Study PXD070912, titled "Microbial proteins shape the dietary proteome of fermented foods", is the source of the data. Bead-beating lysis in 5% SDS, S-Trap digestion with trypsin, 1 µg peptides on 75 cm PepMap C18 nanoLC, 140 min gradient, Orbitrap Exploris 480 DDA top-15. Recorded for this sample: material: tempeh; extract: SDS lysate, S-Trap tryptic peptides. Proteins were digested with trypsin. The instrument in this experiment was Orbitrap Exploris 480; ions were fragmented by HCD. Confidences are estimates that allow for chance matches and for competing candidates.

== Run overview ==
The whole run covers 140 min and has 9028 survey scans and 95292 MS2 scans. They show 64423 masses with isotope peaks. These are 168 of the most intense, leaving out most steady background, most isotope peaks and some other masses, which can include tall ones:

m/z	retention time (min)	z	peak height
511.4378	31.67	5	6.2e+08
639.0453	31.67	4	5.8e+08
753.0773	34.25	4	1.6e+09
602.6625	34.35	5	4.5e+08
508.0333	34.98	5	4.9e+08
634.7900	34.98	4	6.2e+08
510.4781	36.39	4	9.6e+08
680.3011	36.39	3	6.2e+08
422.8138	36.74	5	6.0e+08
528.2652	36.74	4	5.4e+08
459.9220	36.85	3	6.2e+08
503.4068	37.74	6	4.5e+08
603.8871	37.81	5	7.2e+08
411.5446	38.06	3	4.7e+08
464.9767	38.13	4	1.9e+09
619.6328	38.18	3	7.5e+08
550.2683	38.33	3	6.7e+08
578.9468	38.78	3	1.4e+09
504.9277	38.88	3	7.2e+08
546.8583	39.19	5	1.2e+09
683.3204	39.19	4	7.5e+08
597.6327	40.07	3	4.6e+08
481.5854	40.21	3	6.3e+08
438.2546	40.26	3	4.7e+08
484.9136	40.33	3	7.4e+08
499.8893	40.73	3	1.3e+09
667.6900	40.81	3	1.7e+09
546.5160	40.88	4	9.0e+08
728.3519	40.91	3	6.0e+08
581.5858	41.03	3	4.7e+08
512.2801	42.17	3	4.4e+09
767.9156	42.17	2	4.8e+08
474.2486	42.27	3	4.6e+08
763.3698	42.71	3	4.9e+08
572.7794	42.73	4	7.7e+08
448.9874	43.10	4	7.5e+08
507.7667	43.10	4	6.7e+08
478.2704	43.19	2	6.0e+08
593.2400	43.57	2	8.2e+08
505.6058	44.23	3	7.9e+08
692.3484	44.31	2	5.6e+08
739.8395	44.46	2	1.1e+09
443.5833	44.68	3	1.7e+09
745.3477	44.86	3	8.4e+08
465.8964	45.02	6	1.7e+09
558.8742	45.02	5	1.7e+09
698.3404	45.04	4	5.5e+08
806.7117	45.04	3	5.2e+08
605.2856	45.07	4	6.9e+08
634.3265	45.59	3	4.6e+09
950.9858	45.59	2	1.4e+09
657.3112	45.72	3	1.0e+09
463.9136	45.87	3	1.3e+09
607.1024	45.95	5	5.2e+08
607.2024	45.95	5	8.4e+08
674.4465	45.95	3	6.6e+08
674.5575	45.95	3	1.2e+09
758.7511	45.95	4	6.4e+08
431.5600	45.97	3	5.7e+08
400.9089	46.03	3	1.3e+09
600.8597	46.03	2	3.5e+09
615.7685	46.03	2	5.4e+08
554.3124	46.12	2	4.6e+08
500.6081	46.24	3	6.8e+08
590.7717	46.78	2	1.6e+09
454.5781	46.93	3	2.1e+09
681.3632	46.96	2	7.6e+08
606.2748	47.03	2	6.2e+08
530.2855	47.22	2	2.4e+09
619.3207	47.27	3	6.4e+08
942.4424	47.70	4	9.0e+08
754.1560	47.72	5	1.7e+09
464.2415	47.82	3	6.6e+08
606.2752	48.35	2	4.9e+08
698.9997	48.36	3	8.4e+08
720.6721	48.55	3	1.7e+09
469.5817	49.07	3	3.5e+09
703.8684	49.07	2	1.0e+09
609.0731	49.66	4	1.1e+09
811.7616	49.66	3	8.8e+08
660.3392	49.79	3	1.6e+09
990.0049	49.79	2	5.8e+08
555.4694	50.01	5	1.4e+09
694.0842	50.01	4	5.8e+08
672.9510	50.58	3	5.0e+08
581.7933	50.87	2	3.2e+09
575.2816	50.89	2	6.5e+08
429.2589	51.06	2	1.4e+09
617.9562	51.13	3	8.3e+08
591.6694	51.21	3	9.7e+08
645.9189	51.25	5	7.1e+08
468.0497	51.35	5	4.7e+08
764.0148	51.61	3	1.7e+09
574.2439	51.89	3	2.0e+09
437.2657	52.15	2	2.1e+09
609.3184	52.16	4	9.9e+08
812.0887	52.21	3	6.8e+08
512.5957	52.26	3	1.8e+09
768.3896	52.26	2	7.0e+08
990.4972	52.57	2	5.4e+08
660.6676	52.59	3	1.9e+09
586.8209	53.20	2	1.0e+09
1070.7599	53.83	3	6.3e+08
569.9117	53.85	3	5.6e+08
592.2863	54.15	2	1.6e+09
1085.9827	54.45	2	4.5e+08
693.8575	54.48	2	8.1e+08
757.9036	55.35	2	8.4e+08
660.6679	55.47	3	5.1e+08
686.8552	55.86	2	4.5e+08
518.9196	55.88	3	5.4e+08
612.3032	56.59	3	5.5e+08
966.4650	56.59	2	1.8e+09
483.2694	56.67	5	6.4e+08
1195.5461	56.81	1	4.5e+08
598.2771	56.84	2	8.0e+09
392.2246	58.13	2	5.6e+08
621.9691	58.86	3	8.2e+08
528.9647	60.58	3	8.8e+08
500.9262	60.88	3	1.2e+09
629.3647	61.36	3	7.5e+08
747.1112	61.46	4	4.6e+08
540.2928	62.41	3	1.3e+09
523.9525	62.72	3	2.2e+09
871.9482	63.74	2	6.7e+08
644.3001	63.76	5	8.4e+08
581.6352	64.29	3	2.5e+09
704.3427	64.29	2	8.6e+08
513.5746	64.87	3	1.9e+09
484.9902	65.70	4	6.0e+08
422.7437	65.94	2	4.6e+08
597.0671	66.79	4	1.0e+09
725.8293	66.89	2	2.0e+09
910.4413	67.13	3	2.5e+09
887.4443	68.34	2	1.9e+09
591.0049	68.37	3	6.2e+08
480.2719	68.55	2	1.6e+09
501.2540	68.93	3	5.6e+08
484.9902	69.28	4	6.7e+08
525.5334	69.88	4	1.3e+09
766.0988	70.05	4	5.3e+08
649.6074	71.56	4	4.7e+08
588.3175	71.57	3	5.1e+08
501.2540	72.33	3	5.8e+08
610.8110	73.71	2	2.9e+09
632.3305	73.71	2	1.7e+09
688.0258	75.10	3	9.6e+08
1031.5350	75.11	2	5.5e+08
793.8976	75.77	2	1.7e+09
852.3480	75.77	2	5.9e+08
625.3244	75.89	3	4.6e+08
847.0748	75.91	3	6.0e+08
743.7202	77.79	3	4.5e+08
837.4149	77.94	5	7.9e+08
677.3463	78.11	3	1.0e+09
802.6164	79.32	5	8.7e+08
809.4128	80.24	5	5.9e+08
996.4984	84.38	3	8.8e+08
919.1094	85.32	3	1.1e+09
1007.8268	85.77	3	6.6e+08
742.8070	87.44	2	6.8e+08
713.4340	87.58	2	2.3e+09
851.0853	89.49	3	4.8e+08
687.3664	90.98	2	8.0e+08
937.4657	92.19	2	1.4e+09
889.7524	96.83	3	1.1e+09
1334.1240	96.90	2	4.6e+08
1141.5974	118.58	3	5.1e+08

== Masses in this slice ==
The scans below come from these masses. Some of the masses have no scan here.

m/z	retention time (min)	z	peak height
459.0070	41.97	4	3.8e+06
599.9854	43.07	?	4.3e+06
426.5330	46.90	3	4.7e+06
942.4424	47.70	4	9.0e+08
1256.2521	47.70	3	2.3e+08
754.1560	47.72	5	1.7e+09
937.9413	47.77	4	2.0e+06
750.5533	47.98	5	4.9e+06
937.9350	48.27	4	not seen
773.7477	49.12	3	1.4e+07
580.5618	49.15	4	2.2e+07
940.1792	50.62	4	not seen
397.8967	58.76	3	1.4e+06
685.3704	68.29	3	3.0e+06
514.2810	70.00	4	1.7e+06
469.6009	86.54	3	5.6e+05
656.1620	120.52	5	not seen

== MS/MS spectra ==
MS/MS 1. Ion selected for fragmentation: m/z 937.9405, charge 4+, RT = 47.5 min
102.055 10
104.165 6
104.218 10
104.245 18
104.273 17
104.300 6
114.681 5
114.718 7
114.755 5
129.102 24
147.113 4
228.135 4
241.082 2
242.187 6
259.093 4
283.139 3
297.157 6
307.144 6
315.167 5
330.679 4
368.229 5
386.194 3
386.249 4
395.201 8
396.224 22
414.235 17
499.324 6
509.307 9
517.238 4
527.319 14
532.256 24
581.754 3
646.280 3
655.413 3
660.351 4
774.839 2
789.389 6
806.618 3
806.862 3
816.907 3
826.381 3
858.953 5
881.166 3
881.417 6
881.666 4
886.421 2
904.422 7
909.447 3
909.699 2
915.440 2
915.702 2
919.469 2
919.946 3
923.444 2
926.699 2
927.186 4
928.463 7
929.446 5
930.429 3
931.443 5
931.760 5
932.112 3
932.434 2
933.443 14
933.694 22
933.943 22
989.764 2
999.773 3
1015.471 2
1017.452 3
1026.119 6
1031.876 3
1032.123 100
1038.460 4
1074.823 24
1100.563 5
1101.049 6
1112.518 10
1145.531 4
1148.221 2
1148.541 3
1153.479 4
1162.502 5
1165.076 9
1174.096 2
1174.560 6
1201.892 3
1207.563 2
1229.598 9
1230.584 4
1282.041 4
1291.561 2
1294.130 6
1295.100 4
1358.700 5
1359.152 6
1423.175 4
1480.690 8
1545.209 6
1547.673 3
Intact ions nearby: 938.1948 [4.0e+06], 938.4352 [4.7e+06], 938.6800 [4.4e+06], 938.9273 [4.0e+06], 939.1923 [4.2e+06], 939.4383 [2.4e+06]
Peak annotations:
y1 +K: 147.113
y2 +C[Carbamidomethyl]: 307.144
y4 +PQ: 532.256
y5 +K: 660.351
y5++: 330.679
y6 +E: 789.389
y6++: 395.201
y7 +D: 904.422
y8++ +E: 517.238
y9 +E: 1162.502
y9++: 581.754
y10 +E: 1291.561
y10++: 646.280
y24+++: 999.773
y25++ +P: 1547.673
y25+++: 1032.123
y26+++ +K: 1074.823
y27+++ +I: 1112.518
y28+++ +V: 1145.531
y29+++ +S: 1174.560
b3 +GGL: 228.135
b4 +S: 315.167
b5 +V: 414.235
b6 +I: 527.319
b7 +K: 655.413
b16++: 858.953
b20++: 1100.563
b21++ +E: 1165.076
b22++ +E: 1229.598
b23++ +E: 1294.130
b25++ +EE: 1423.175
b26++ +D: 1480.690
b27++ +E: 1545.209
b30+++ +KPQ: 1148.221
y1-H2O: 129.102
y6-H2O++: 386.194
y7-H2O: 886.421
y8-H2O: 1015.471
b4-H2O: 297.157
b5-H2O: 396.224
b6-H2O: 509.307
b8-NH3++: 368.229
a6: 499.324
precursor-H2O++++: 933.443
precursor-NH3++++: 933.694
EE-H2O internal: 241.082
IK internal: 242.187
EE internal: 259.093
immonium E: 102.055
precursor-NH3++++ isotope: 933.943
Interpretation: GGLSVIKPPT[Dehydrated]DEQQQRPQEEEEEEEDEKPQC[Carbamidomethyl]K
Estimated confidence: 40%
Not ruled out: GGLSVIKPPTD[Dehydrated]EQQQRPQEEEEEEEDEKPQC[Carbamidomethyl]K - 20%; GGLSVIKPPTDE[Dehydrated]QQQRPQEEEEEEEDEKPQC[Carbamidomethyl]K - 15%
The peaks do not settle the modification site.

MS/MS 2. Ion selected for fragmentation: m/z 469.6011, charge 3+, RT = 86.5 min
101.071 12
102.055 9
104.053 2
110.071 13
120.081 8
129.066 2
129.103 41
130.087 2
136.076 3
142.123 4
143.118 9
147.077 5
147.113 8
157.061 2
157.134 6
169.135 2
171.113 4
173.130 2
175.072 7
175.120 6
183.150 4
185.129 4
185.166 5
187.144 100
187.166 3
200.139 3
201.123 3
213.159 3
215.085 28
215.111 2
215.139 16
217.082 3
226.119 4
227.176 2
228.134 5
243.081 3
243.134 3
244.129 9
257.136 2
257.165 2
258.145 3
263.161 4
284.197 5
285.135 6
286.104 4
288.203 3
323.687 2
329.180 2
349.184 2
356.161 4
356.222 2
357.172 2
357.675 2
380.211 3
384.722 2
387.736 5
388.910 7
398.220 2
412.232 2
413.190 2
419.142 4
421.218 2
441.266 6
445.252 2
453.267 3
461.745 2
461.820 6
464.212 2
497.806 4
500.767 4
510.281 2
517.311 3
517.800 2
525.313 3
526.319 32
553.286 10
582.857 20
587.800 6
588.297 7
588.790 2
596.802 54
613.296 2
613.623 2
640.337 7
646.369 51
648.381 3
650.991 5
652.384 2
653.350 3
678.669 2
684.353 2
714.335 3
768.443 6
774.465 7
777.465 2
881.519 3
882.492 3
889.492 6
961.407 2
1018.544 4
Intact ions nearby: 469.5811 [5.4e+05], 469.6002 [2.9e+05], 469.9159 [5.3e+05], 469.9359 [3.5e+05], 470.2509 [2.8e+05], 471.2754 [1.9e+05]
Peak annotations:
y1 +K: 147.113
y3 +HQ: 412.232
y4 +L: 525.313
y4++: 263.161
y5 +D: 640.337
y6 +K: 768.443
y6++: 384.722
y7 +L: 881.519
y7++: 441.266
y8++ +L: 497.806
y9++ +G: 526.319
y10++ +L: 582.857
y10+++: 388.910
b2 +C[Pyro-carbamidomethyl]V: 243.081
b3 +L: 356.161
b4 +G: 413.190
b8: 882.492
y1-H2O: 129.103
y1-NH3: 130.087
y2-NH3: 258.145
y9-H2O++: 517.311
y9-NH3++: 517.800
a2: 215.085
LGL internal: 284.197
immonium Q: 101.071
immonium H: 110.071
Interpretation: C[Pyro-carbamidomethyl]VLGLLKDLHQK
Estimated confidence: 70%

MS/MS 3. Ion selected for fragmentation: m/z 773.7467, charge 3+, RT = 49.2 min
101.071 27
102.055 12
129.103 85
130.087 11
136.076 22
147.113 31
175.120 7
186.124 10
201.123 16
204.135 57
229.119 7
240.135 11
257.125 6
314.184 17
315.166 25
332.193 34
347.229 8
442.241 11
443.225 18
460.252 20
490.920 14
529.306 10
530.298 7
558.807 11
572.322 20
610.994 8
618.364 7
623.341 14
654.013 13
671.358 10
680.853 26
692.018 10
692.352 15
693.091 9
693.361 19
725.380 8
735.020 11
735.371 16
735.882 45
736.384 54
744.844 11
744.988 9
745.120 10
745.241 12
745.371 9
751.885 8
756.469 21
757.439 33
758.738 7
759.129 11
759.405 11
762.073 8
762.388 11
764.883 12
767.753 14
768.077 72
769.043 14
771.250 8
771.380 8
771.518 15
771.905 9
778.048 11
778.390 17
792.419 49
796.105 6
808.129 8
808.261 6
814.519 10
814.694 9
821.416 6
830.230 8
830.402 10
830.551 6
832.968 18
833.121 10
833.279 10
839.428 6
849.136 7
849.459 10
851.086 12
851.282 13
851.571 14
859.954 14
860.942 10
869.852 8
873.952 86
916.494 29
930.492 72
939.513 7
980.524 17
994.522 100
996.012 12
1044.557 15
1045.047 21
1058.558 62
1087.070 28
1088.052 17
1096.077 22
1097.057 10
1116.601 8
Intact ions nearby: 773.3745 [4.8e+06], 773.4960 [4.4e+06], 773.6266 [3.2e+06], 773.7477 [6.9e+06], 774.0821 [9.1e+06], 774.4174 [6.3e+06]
Peak annotations:
y1 +K: 147.113
y2 +G: 204.135
y3 +Q: 332.193
y4 +Q: 460.252
b10: 1116.601
b10++: 558.807
b12++ +PQ: 671.358
b13++ +E: 735.882
b14++ +I: 792.419
b15++ +Y: 873.952
b16++ +I: 930.492
b17++ +Q: 994.522
b18++ +Q: 1058.558
b19++ +G: 1087.070
y1-H2O: 129.103
y1-NH3: 130.087
y2-H2O: 186.124
y3-H2O: 314.184
y3-NH3: 315.166
y4-H2O: 442.241
y4-NH3: 443.225
precursor-H2O+++: 767.753
precursor-NH3+++: 768.077
QQ internal: 257.125
immonium Q: 101.071
immonium E: 102.055
immonium Y: 136.076
b13++ isotope: 736.384
Interpretation: ALRRPSYTNGPQEIYIQQGK
Estimated confidence: 99%

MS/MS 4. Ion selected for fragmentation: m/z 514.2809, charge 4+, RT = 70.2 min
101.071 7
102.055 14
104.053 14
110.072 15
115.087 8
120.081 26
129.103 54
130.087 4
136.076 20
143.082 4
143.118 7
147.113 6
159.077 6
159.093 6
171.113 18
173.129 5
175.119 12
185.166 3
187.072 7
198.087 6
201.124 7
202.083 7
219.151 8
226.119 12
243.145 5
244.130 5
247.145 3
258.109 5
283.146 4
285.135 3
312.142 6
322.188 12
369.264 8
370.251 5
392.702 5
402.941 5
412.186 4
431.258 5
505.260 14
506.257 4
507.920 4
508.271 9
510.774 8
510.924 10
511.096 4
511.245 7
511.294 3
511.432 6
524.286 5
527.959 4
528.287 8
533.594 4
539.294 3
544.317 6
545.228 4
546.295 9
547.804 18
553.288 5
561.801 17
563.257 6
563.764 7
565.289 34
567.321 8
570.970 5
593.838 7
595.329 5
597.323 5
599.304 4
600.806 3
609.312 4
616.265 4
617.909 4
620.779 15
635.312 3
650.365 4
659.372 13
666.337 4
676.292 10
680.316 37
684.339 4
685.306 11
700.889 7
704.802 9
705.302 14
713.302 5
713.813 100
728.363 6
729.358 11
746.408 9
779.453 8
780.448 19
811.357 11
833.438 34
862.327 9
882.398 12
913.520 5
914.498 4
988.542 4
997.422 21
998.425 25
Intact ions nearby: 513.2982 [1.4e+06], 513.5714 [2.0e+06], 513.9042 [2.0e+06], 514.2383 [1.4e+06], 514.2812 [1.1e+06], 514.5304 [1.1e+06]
Peak annotations:
y1 +K: 147.113
y4 +NVA: 431.258
y5 +D: 546.295
y6 +L: 659.372
y7 +S: 746.408
y8 +S: 833.438
b4: 524.286
b5 +A: 595.329
b7 +GK: 780.448
b9++ +DN: 505.260
b10++ +I: 561.801
y1-H2O: 129.103
y1-NH3: 130.087
y2-NH3: 201.124
y5-H2O: 528.287
y9-H2O: 914.498
b6-NH3: 635.312
b10-NH3++: 553.288
immonium F: 120.081
Interpretation: KFTFAGKDNIVSSLDNVAK
Estimated confidence: 99%
Further peaks fit a co-eluting peptide: IGENKDAMDGWFR [z=3] - b2 171.113, y1 175.119, y2 322.188, y3 508.271, y4 565.289, y5 680.316, b7 728.363, y6 811.357, y7 882.398, y8 997.422

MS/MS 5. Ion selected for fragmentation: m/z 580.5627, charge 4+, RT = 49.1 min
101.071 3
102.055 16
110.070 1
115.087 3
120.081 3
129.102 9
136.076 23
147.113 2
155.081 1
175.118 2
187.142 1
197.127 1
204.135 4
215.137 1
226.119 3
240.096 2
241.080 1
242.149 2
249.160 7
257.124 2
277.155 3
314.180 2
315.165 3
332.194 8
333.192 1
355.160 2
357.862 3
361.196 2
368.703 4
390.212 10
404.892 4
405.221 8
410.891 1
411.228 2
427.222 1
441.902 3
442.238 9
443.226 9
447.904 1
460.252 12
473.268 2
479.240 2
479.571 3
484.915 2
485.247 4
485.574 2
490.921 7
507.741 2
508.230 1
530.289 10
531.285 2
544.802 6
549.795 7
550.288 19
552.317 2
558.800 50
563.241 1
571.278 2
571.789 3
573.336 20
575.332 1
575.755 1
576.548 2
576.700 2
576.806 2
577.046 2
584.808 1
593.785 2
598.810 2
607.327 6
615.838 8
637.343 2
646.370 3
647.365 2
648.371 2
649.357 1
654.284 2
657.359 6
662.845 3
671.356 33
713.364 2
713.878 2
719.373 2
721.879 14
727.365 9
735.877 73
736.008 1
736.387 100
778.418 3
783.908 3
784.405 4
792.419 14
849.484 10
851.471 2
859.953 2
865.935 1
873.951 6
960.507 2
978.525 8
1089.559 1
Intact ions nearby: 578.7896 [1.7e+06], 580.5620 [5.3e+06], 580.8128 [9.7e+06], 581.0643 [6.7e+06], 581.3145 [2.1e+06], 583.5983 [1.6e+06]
Same neutral mass as scan 3, in a different charge state and at about the same time. The peaks in common include that scan's b12++, b13++, b14++, b15++, y1, y2, y3 and y4.
Peak annotations:
y1 +K: 147.113
y2 +G: 204.135
y3 +Q: 332.194
y4 +Q: 460.252
y5 +I: 573.336
y6++ +Y: 368.703
y7 +I: 849.484
y8 +E: 978.525
b8++: 473.268
b9++ +N: 530.289
b10++ +G: 558.800
b11++ +P: 607.327
b11+++: 405.221
b12++ +Q: 671.356
b12+++: 447.904
b13++ +E: 735.877
b13+++: 490.921
b14++ +I: 792.419
b15++ +Y: 873.951
y1-H2O: 129.102
y3-H2O: 314.180
y3-NH3: 315.165
y4-H2O: 442.238
y4-NH3: 443.226
y6-NH3: 719.373
y9-NH3: 1089.559
b10-H2O++: 549.795
b10-NH3++: 550.288
b11-NH3++: 598.810
b12-NH3++: 662.845
b13-NH3++: 727.365
b14-NH3++: 783.908
GP internal: 155.081
PQ internal: 226.119
IQ internal: 242.149
IY-CO internal: 249.160
QQ internal: 257.124
IY internal: 277.155
PQE internal: 355.160
immonium Q: 101.071
immonium E: 102.055
immonium Y: 136.076
b14-NH3++ isotope: 784.405
Interpretation: ALRRPSYTNGPQEIYIQQGK
Estimated confidence: 99%

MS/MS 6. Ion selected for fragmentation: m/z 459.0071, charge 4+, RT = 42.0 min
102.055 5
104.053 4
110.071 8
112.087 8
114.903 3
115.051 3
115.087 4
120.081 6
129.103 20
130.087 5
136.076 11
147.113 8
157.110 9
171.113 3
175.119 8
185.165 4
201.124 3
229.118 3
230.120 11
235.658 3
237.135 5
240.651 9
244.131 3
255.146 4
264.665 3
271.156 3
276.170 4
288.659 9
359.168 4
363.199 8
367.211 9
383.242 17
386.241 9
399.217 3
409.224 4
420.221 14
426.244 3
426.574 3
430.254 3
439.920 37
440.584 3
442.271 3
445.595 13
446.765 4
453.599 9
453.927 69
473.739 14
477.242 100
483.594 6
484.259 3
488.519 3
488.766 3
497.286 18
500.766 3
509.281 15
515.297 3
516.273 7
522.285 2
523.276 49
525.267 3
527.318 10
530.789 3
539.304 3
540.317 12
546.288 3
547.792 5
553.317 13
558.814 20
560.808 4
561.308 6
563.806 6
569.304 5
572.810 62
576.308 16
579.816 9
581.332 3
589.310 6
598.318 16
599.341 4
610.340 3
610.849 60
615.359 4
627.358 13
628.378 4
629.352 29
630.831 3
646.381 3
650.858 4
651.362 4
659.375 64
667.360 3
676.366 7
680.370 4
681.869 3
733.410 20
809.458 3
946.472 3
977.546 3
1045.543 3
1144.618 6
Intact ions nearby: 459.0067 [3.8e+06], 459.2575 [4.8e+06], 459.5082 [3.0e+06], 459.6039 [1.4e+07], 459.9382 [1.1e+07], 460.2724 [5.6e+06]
Peak annotations:
y1 +R: 175.119
y2 +T: 276.170
y3 +S: 363.199
y4 +G: 420.221
y5 +G: 477.242
y6 +V: 576.308
y6++: 288.659
b2 +ID: 229.118
b6: 680.370
b7++ +H: 409.224
b8 +E: 946.472
b8++: 473.739
b9 +V: 1045.543
b9++: 523.276
b10 +V: 1144.618
b10++: 572.810
b11++ +L: 629.352
y1-H2O: 157.110
y5-H2O++: 230.120
b10-H2O++: 563.806
a2: 201.124
immonium E: 102.055
immonium H: 110.071
immonium R-NH3: 112.087
Interpretation: IDKSHVHEVVLVGGSTR
Estimated confidence: 99%

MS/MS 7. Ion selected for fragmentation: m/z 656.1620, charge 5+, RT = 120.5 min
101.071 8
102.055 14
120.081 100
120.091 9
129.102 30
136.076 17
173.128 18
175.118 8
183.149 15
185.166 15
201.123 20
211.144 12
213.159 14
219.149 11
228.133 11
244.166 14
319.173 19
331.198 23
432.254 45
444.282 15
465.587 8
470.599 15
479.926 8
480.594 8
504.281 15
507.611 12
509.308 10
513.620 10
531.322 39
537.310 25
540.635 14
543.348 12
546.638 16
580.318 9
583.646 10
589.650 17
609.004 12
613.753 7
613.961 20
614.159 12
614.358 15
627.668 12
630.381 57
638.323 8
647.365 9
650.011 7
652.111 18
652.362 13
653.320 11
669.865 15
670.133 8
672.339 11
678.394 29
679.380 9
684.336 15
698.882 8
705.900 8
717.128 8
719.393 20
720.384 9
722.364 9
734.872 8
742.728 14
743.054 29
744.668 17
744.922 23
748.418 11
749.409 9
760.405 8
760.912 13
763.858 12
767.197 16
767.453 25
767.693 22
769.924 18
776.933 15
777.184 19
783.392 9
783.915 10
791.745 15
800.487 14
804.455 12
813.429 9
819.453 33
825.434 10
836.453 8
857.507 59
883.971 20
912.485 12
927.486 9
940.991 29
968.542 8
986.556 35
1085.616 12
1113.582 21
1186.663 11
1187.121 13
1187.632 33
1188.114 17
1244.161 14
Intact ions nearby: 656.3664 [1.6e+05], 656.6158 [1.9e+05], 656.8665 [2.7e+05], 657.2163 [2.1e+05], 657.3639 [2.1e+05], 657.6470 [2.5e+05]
Peak annotations:
y1 +R: 175.118
y3 +SG: 319.173
y4 +L: 432.254
y5 +V: 531.322
y6 +F: 678.394
b2 +IV: 213.159
b20++: 1113.582
b20+++: 742.728
b21++ +F: 1187.121
b21+++: 791.745
a2: 185.166
immonium Q: 101.071
immonium F: 120.081
b21++ isotope: 1187.632
Interpretation: IVQFQSKPNTILLPHHADADFLLFVLSGR
Estimated confidence: 85%
Further peaks fit a co-eluting peptide: LRSPDDERKQIVTVEGGLSVISPK [z=4] - y2 244.166, y3 331.198, y4 444.282, y5 543.348, y6 630.381, y8 800.487, y9 857.507, y11 1085.616, y12 1186.663

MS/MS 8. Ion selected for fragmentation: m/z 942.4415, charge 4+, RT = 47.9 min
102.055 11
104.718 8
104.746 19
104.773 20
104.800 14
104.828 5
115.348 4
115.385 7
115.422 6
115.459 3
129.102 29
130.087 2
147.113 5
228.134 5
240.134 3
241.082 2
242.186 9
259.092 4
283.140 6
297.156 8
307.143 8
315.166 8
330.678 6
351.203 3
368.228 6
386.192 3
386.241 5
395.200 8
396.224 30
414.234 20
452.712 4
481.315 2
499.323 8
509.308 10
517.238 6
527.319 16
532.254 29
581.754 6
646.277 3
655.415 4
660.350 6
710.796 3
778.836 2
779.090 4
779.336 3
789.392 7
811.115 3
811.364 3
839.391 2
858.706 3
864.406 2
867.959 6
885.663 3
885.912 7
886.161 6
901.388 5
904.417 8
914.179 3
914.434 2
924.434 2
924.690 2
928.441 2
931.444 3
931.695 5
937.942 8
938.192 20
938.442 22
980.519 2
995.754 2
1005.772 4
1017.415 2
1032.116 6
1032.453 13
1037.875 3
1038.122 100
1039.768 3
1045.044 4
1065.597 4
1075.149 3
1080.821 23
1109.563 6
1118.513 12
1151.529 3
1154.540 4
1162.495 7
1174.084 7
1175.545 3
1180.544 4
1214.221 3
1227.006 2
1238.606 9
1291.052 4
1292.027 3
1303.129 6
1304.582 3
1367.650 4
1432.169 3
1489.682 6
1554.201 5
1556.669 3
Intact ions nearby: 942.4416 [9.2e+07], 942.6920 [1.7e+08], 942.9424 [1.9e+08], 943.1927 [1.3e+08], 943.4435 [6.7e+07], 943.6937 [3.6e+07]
Peak annotations:
y1 +K: 147.113
y2 +C[Carbamidomethyl]: 307.143
y4 +PQ: 532.254
y5 +K: 660.350
y5++: 330.678
y6 +E: 789.392
y6++: 395.200
y7 +D: 904.417
y7++: 452.712
y8++ +E: 517.238
y9 +E: 1162.495
y9++: 581.754
y10++ +E: 646.277
y11++ +E: 710.796
y21+++: 901.388
y24+++ +PTD: 1005.772
y25++ +P: 1556.669
y25+++: 1038.122
y26+++ +K: 1080.821
y27+++ +I: 1118.513
y28+++ +V: 1151.529
y29+++ +S: 1180.544
y29++++: 885.663
b3 +GGL: 228.134
b4 +S: 315.166
b5 +V: 414.234
b6 +I: 527.319
b7 +K: 655.415
b11: 1065.597
b16++: 867.959
b18++ +PQ: 980.519
b19++ +E: 1045.044
b20++ +E: 1109.563
b21++ +E: 1174.084
b22++ +E: 1238.606
b23++ +E: 1303.129
b24++ +E: 1367.650
b25++ +E: 1432.169
b26++ +D: 1489.682
b27++ +E: 1554.201
y1-H2O: 129.102
y1-NH3: 130.087
y6-H2O++: 386.192
b4-H2O: 297.156
b5-H2O: 396.224
b6-H2O: 509.308
b8-NH3++: 368.228
a5: 386.241
a6: 499.323
precursor-H2O++++: 937.942
precursor-NH3++++: 938.192
EE-H2O internal: 241.082
IK internal: 242.186
EE internal: 259.092
immonium E: 102.055
y29++++ isotope: 885.912
y29++++ 2nd isotope: 886.161
precursor-NH3++++ isotope: 938.442
Interpretation: GGLSVIKPPTDEQQQRPQEEEEEEEDEKPQC[Carbamidomethyl]K
Estimated confidence: 99%

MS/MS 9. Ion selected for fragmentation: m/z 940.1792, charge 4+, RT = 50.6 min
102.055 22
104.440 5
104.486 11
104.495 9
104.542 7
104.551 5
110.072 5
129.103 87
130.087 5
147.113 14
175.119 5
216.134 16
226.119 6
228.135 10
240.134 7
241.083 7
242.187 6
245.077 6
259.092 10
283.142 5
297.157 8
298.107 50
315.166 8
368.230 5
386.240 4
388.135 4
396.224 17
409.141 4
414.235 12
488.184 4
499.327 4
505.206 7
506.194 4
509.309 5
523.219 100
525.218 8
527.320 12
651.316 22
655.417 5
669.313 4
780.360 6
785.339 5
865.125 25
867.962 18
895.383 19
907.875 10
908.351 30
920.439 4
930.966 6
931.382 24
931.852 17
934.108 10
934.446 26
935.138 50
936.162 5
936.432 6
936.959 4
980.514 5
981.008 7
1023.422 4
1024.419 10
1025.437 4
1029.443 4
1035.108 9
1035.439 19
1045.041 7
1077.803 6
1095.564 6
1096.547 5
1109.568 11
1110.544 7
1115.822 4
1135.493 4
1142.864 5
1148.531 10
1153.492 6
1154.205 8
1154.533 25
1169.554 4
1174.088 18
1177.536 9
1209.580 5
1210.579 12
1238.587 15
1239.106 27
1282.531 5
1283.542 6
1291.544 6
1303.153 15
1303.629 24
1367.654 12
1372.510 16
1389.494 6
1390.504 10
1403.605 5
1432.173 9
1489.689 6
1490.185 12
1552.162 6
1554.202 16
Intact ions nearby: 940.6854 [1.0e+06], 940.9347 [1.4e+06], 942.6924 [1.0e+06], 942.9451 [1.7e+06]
Compared with scan 8, the neutral mass is about 9.05 Da lighter. Shared peaks include scan 8's b20++, b21++, b22++, b24++, b25++, b26++, b27++ and y1. Moved by the same mass, divided by the ion's charge: scan 8's y5 to 651.316, y6 to 780.360, y7 to 895.383, y25++ to 1552.162, y25+++ to 1035.108.
Peak annotations:
y1 +K: 147.113
y2 +C[Trioxidation]: 298.107
y4 +PQ: 523.219
y5 +K: 651.316
y6 +E: 780.360
y7 +D: 895.383
y8 +E: 1024.419
y10 +EE: 1282.531
y25++: 1552.162
y25+++: 1035.108
y26+++ +K: 1077.803
y28+++ +VI: 1148.531
y29+++ +S: 1177.536
b3 +GGL: 228.135
b4 +S: 315.166
b5 +V: 414.235
b6 +I: 527.320
b7 +K: 655.417
b16++: 867.962
b18++ +PQ: 980.514
b19++ +E: 1045.041
b20++ +E: 1109.568
b21++ +E: 1174.088
b22++ +E: 1238.587
b24++ +EE: 1367.654
b25++ +E: 1432.173
b26++ +D: 1489.689
b27++ +E: 1554.202
b30+++ +KPQ: 1154.205
y1-H2O: 129.103
y1-NH3: 130.087
y3-NH3: 409.141
y4-H2O: 505.206
y4-NH3: 506.194
b4-H2O: 297.157
b5-H2O: 396.224
b6-H2O: 509.309
b8-NH3++: 368.230
a5: 386.240
a6: 499.327
EEE internal: 388.135
immonium E: 102.055
b18++ isotope: 981.008
y25+++ isotope: 1035.439
b30+++ isotope: 1154.533
y10 isotope: 1283.542
b26++ isotope: 1490.185
Interpretation: GGLSVIKPPTDEQQQRPQEEEEEEEDEKPQC[Trioxidation]K
Estimated confidence: 90%

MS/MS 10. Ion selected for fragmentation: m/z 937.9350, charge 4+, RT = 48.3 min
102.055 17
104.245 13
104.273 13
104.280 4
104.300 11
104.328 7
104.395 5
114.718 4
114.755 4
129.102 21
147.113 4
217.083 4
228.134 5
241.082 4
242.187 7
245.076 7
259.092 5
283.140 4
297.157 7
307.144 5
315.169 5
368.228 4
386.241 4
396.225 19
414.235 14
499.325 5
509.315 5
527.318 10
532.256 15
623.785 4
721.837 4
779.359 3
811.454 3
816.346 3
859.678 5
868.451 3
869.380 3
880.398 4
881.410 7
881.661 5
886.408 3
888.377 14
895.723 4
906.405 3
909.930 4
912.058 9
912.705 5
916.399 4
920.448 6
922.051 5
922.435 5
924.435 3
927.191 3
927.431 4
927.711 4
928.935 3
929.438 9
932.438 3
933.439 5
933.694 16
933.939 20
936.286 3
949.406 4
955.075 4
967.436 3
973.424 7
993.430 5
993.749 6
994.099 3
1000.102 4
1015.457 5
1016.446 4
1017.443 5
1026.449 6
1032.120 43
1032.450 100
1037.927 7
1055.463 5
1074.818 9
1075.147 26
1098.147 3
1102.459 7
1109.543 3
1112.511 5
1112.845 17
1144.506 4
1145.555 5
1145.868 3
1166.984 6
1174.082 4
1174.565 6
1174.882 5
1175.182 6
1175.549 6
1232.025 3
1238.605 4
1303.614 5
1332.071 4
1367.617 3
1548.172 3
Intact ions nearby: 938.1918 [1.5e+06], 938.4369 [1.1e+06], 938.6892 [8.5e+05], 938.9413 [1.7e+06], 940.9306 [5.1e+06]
Peak annotations:
y1 +K: 147.113
y2 +C[Carbamidomethyl]: 307.144
y4 +PQ: 532.256
y7 +D[Dehydrated]EK: 886.408
y8 +E: 1015.457
y9 +E: 1144.506
y25+++: 1032.120
y26+++ +K: 1074.818
y27+++ +I: 1112.511
b3 +GGL: 228.134
b4 +S: 315.169
b5 +V: 414.235
b6 +I: 527.318
b20++: 1109.543
b21++ +E: 1174.082
b22++ +E: 1238.605
b24++ +EE: 1367.617
y1-H2O: 129.102
y7-NH3: 869.380
b4-H2O: 297.157
b5-H2O: 396.225
b6-H2O: 509.315
b8-NH3++: 368.228
a5: 386.241
a6: 499.325
precursor-H2O++++: 933.439
precursor-NH3++++: 933.694
immonium E: 102.055
precursor-NH3++++ isotope: 933.939
y25+++ isotope: 1032.450
y26+++ isotope: 1075.147
y27+++ isotope: 1112.845
Interpretation: GGLSVIKPPTDEQQQRPQEEEEEEED[Dehydrated]EKPQC[Carbamidomethyl]K
Estimated confidence: 20%
Not ruled out: GGLSVIKPPTDEQQQRPQEEEEEEEDE[Dehydrated]KPQC[Carbamidomethyl]K - 15%
The peaks do not settle the modification site.

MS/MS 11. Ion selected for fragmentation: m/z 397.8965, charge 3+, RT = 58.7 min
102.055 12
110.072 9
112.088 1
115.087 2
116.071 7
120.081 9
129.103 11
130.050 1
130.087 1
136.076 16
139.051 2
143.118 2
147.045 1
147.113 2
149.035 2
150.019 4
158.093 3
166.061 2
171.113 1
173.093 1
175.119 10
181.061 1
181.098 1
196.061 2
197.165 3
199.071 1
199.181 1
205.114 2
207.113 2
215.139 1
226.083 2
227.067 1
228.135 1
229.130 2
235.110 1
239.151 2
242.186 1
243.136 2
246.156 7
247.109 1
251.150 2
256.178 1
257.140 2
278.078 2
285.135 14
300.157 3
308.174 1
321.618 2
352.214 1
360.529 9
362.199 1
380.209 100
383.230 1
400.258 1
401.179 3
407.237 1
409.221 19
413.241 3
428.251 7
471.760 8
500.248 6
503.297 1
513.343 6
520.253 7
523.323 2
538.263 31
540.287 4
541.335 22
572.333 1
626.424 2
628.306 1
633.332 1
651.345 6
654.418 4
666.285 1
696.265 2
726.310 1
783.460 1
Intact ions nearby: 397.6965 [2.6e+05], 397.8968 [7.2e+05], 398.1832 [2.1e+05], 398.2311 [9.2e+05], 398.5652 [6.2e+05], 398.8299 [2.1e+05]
Peak annotations:
y1 +R: 175.119
y2 +A: 246.156
y3 +Y: 409.221
y3++: 205.114
y4 +E: 538.263
y5 +L: 651.345
b2 +KL: 242.186
b4 +GE: 428.251
b5 +L: 541.335
b6 +L: 654.418
b7 +E: 783.460
y1-NH3: 158.093
y2-NH3: 229.130
y4-H2O: 520.253
y5-H2O: 633.332
b5-H2O: 523.323
b7-H2O++: 383.230
a4: 400.258
a5: 513.343
a6: 626.424
LGE internal: 300.157
LGEL internal: 413.241
immonium E: 102.055
immonium R-NH3: 112.088
immonium Y: 136.076
Interpretation: KLGELLEYAR
Estimated confidence: 99%

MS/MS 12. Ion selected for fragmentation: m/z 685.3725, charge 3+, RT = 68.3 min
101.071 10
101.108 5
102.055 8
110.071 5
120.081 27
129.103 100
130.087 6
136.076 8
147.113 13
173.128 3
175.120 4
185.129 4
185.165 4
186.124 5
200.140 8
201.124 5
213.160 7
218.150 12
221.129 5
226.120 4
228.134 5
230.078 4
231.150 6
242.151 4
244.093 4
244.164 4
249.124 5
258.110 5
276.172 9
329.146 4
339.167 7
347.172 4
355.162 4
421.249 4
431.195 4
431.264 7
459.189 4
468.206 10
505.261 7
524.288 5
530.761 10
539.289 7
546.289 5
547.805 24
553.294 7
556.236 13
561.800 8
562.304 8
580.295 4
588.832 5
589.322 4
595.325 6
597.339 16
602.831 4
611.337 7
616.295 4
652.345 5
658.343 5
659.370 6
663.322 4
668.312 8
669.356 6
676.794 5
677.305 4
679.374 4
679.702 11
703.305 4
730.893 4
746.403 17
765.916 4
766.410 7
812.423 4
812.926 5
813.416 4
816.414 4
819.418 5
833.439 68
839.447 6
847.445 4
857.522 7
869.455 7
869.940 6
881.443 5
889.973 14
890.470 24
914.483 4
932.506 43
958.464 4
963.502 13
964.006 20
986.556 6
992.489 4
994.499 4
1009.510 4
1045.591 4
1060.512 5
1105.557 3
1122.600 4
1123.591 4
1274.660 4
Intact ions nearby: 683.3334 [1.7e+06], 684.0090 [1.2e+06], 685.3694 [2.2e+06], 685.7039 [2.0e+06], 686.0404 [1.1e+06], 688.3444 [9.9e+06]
The same neutral mass as scan 4, at another charge, but 2 min earlier. Shared peaks include that scan's b9++, b10++, y1, y4, y5, y6, y7 and y8.
Peak annotations:
y1 +K: 147.113
y2 +A: 218.150
y4 +NV: 431.264
y5 +D: 546.289
y6 +L: 659.370
y7 +S: 746.403
y8 +S: 833.439
y9 +V: 932.506
y10 +I: 1045.591
y12 +DN: 1274.660
y15++ +AGK: 765.916
y16++ +F: 839.447
y17++ +T: 889.973
y18++ +F: 963.502
b2 +KF: 276.172
b4 +TF: 524.288
b5 +A: 595.325
b6 +G: 652.345
b9 +KDN: 1009.510
b9++: 505.261
b10 +I: 1122.600
b10++: 561.800
b11++ +V: 611.337
b15++: 812.423
b16++ +N: 869.455
y1-H2O: 129.103
y1-NH3: 130.087
y2-H2O: 200.140
y2-NH3: 201.124
y8-NH3: 816.414
b9-NH3: 992.489
b10-NH3: 1105.557
b10-NH3++: 553.294
a1: 101.108
precursor-H2O+++: 679.374
precursor-NH3+++: 679.702
IV-CO internal: 185.165
GK internal: 186.124
IV internal: 213.160
FT-CO internal: 221.129
NI internal: 228.134
DN internal: 230.078
FT internal: 249.124
DNV internal: 329.146
immonium F: 120.081
b10++ isotope: 562.304
b15++ isotope: 812.926
y17++ isotope: 890.470
y18++ isotope: 964.006
Interpretation: KFTFAGKDNIVSSLDNVAK
Estimated confidence: 99%

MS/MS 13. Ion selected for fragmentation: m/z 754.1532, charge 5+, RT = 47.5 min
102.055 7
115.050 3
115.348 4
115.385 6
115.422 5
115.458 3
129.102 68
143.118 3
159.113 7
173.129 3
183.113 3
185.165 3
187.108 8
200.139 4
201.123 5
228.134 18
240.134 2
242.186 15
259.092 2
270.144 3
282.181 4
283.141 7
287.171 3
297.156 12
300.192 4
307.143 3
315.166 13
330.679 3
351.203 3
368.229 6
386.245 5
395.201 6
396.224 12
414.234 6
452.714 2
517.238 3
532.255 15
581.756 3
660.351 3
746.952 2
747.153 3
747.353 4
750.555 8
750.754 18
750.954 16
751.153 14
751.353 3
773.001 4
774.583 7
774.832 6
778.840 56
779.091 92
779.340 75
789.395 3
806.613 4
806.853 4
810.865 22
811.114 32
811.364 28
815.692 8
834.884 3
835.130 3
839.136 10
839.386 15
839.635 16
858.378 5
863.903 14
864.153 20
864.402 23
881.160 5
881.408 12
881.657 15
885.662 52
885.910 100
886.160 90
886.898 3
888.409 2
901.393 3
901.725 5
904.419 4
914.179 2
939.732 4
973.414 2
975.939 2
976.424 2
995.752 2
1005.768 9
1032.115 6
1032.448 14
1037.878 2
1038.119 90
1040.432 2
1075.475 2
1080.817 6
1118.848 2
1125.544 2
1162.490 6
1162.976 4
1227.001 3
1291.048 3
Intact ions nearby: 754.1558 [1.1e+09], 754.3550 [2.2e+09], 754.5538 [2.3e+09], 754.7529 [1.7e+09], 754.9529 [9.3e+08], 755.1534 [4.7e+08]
The same neutral mass as scan 8, in a different charge state and at about the same time. Shared peaks include that scan's y7, y7++, y8++, y9++, y21+++, y24+++, y25+++ and y26+++.
Peak annotations:
y2 +C[Carbamidomethyl]K: 307.143
y4 +PQ: 532.255
y5 +K: 660.351
y5++: 330.679
y6 +E: 789.395
y6++: 395.201
y7 +D: 904.419
y7++: 452.714
y8++ +E: 517.238
y9++ +E: 581.756
y18+++: 773.001
y19+++ +Q: 815.692
y20+++ +Q: 858.378
y21+++ +E: 901.393
y22+++ +D: 939.732
y23+++ +T: 973.414
y24+++ +P: 1005.768
y25+++ +P: 1038.119
y26+++ +K: 1080.817
b2 +GG: 115.050
b3 +L: 228.134
b4 +S: 315.166
b5 +V: 414.234
y1-H2O: 129.102
b4-H2O: 297.156
b5-H2O: 396.224
b8-NH3++: 368.229
a3: 200.139
a4: 287.171
precursor-H2O^5: 750.555
precursor-NH3^5: 750.754
LSV-H2O internal: 282.181
LSV internal: 300.192
immonium E: 102.055
precursor-NH3^5 isotope: 750.954
precursor-NH3^5 2nd isotope: 751.153
precursor-NH3^5 3rd isotope: 751.353
y21+++ isotope: 901.725
Interpretation: GGLSVIKPPTDEQQQRPQEEEEEEEDEKPQC[Carbamidomethyl]K
Estimated confidence: 99%

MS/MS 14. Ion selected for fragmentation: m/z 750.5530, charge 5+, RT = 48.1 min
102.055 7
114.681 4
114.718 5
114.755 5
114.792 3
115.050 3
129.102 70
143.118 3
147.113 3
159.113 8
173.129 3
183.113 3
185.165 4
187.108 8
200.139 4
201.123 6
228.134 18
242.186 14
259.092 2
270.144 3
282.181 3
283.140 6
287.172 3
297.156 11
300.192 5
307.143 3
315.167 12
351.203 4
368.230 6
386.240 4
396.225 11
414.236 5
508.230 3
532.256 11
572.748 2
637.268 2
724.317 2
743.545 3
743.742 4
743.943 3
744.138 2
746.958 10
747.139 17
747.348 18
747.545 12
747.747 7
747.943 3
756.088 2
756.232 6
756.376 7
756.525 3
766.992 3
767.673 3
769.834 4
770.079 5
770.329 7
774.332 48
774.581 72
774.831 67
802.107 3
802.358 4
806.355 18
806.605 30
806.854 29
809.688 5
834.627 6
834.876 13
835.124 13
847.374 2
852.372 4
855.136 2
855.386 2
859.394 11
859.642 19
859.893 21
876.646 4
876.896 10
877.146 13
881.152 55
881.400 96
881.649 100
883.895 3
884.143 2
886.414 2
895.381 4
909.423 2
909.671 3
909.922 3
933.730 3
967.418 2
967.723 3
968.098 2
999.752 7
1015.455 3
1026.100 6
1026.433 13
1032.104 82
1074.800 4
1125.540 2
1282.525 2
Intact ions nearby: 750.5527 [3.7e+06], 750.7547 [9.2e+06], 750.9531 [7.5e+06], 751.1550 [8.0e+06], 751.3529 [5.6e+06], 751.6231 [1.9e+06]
Peak annotations:
y1 +K: 147.113
y2 +C[Carbamidomethyl]: 307.143
y4 +PQ: 532.256
y7 +D[Dehydrated]EK: 886.414
y8 +E: 1015.455
y8++: 508.230
y9++ +E: 572.748
y10++ +E: 637.268
y17+++: 724.317
y18+++ +Q: 766.992
y19+++ +Q: 809.688
y20+++ +Q: 852.372
y21+++ +E: 895.381
y22+++ +D: 933.730
y23+++ +T: 967.418
y24+++ +P: 999.752
y25+++ +P: 1032.104
y26+++ +K: 1074.800
b2 +GG: 115.050
b3 +L: 228.134
b4 +S: 315.167
b5 +V: 414.236
y1-H2O: 129.102
b4-H2O: 297.156
b5-H2O: 396.225
b8-NH3++: 368.230
a3: 200.139
a4: 287.172
a5: 386.240
precursor-H2O^5: 746.958
precursor-NH3^5: 747.139
LSV-H2O internal: 282.181
LSV internal: 300.192
immonium E: 102.055
Interpretation: GGLSVIKPPTDEQQQRPQEEEEEEED[Dehydrated]EKPQC[Carbamidomethyl]K
Estimated confidence: 40%
Not ruled out: GGLSVIKPPTDEQQQRPQEEEEEEEDE[Dehydrated]KPQC[Carbamidomethyl]K - 30%; GGLSVIKPPTDEQQQRPQEEEEEEE[Dehydrated]DEKPQC[Carbamidomethyl]K - 10%
The peaks do not settle the modification site.

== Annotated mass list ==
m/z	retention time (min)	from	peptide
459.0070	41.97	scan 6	IDKSHVHEVVLVGGSTR
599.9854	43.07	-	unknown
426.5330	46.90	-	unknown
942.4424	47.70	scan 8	GGLSVIKPPTDEQQQRPQEEEEEEEDEKPQC[Carbamidomethyl]K
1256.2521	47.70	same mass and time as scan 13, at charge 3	GGLSVIKPPTDEQQQRPQEEEEEEEDEKPQC[Carbamidomethyl]K
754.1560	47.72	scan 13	GGLSVIKPPTDEQQQRPQEEEEEEEDEKPQC[Carbamidomethyl]K
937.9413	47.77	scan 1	GGLSVIKPPT[Dehydrated]DEQQQRPQEEEEEEEDEKPQC[Carbamidomethyl]K (only a guess)
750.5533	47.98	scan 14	GGLSVIKPPTDEQQQRPQEEEEEEED[Dehydrated]EKPQC[Carbamidomethyl]K (site uncertain)
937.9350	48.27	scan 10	GGLSVIKPPTDEQQQRPQEEEEEEED[Dehydrated]EKPQC[Carbamidomethyl]K (only a guess)
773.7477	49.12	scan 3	ALRRPSYTNGPQEIYIQQGK
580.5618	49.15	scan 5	ALRRPSYTNGPQEIYIQQGK
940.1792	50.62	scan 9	GGLSVIKPPTDEQQQRPQEEEEEEEDEKPQC[Trioxidation]K
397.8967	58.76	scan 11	KLGELLEYAR
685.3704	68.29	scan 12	KFTFAGKDNIVSSLDNVAK
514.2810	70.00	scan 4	KFTFAGKDNIVSSLDNVAK
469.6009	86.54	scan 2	C[Pyro-carbamidomethyl]VLGLLKDLHQK (uncertain)
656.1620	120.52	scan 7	IVQFQSKPNTILLPHHADADFLLFVLSGR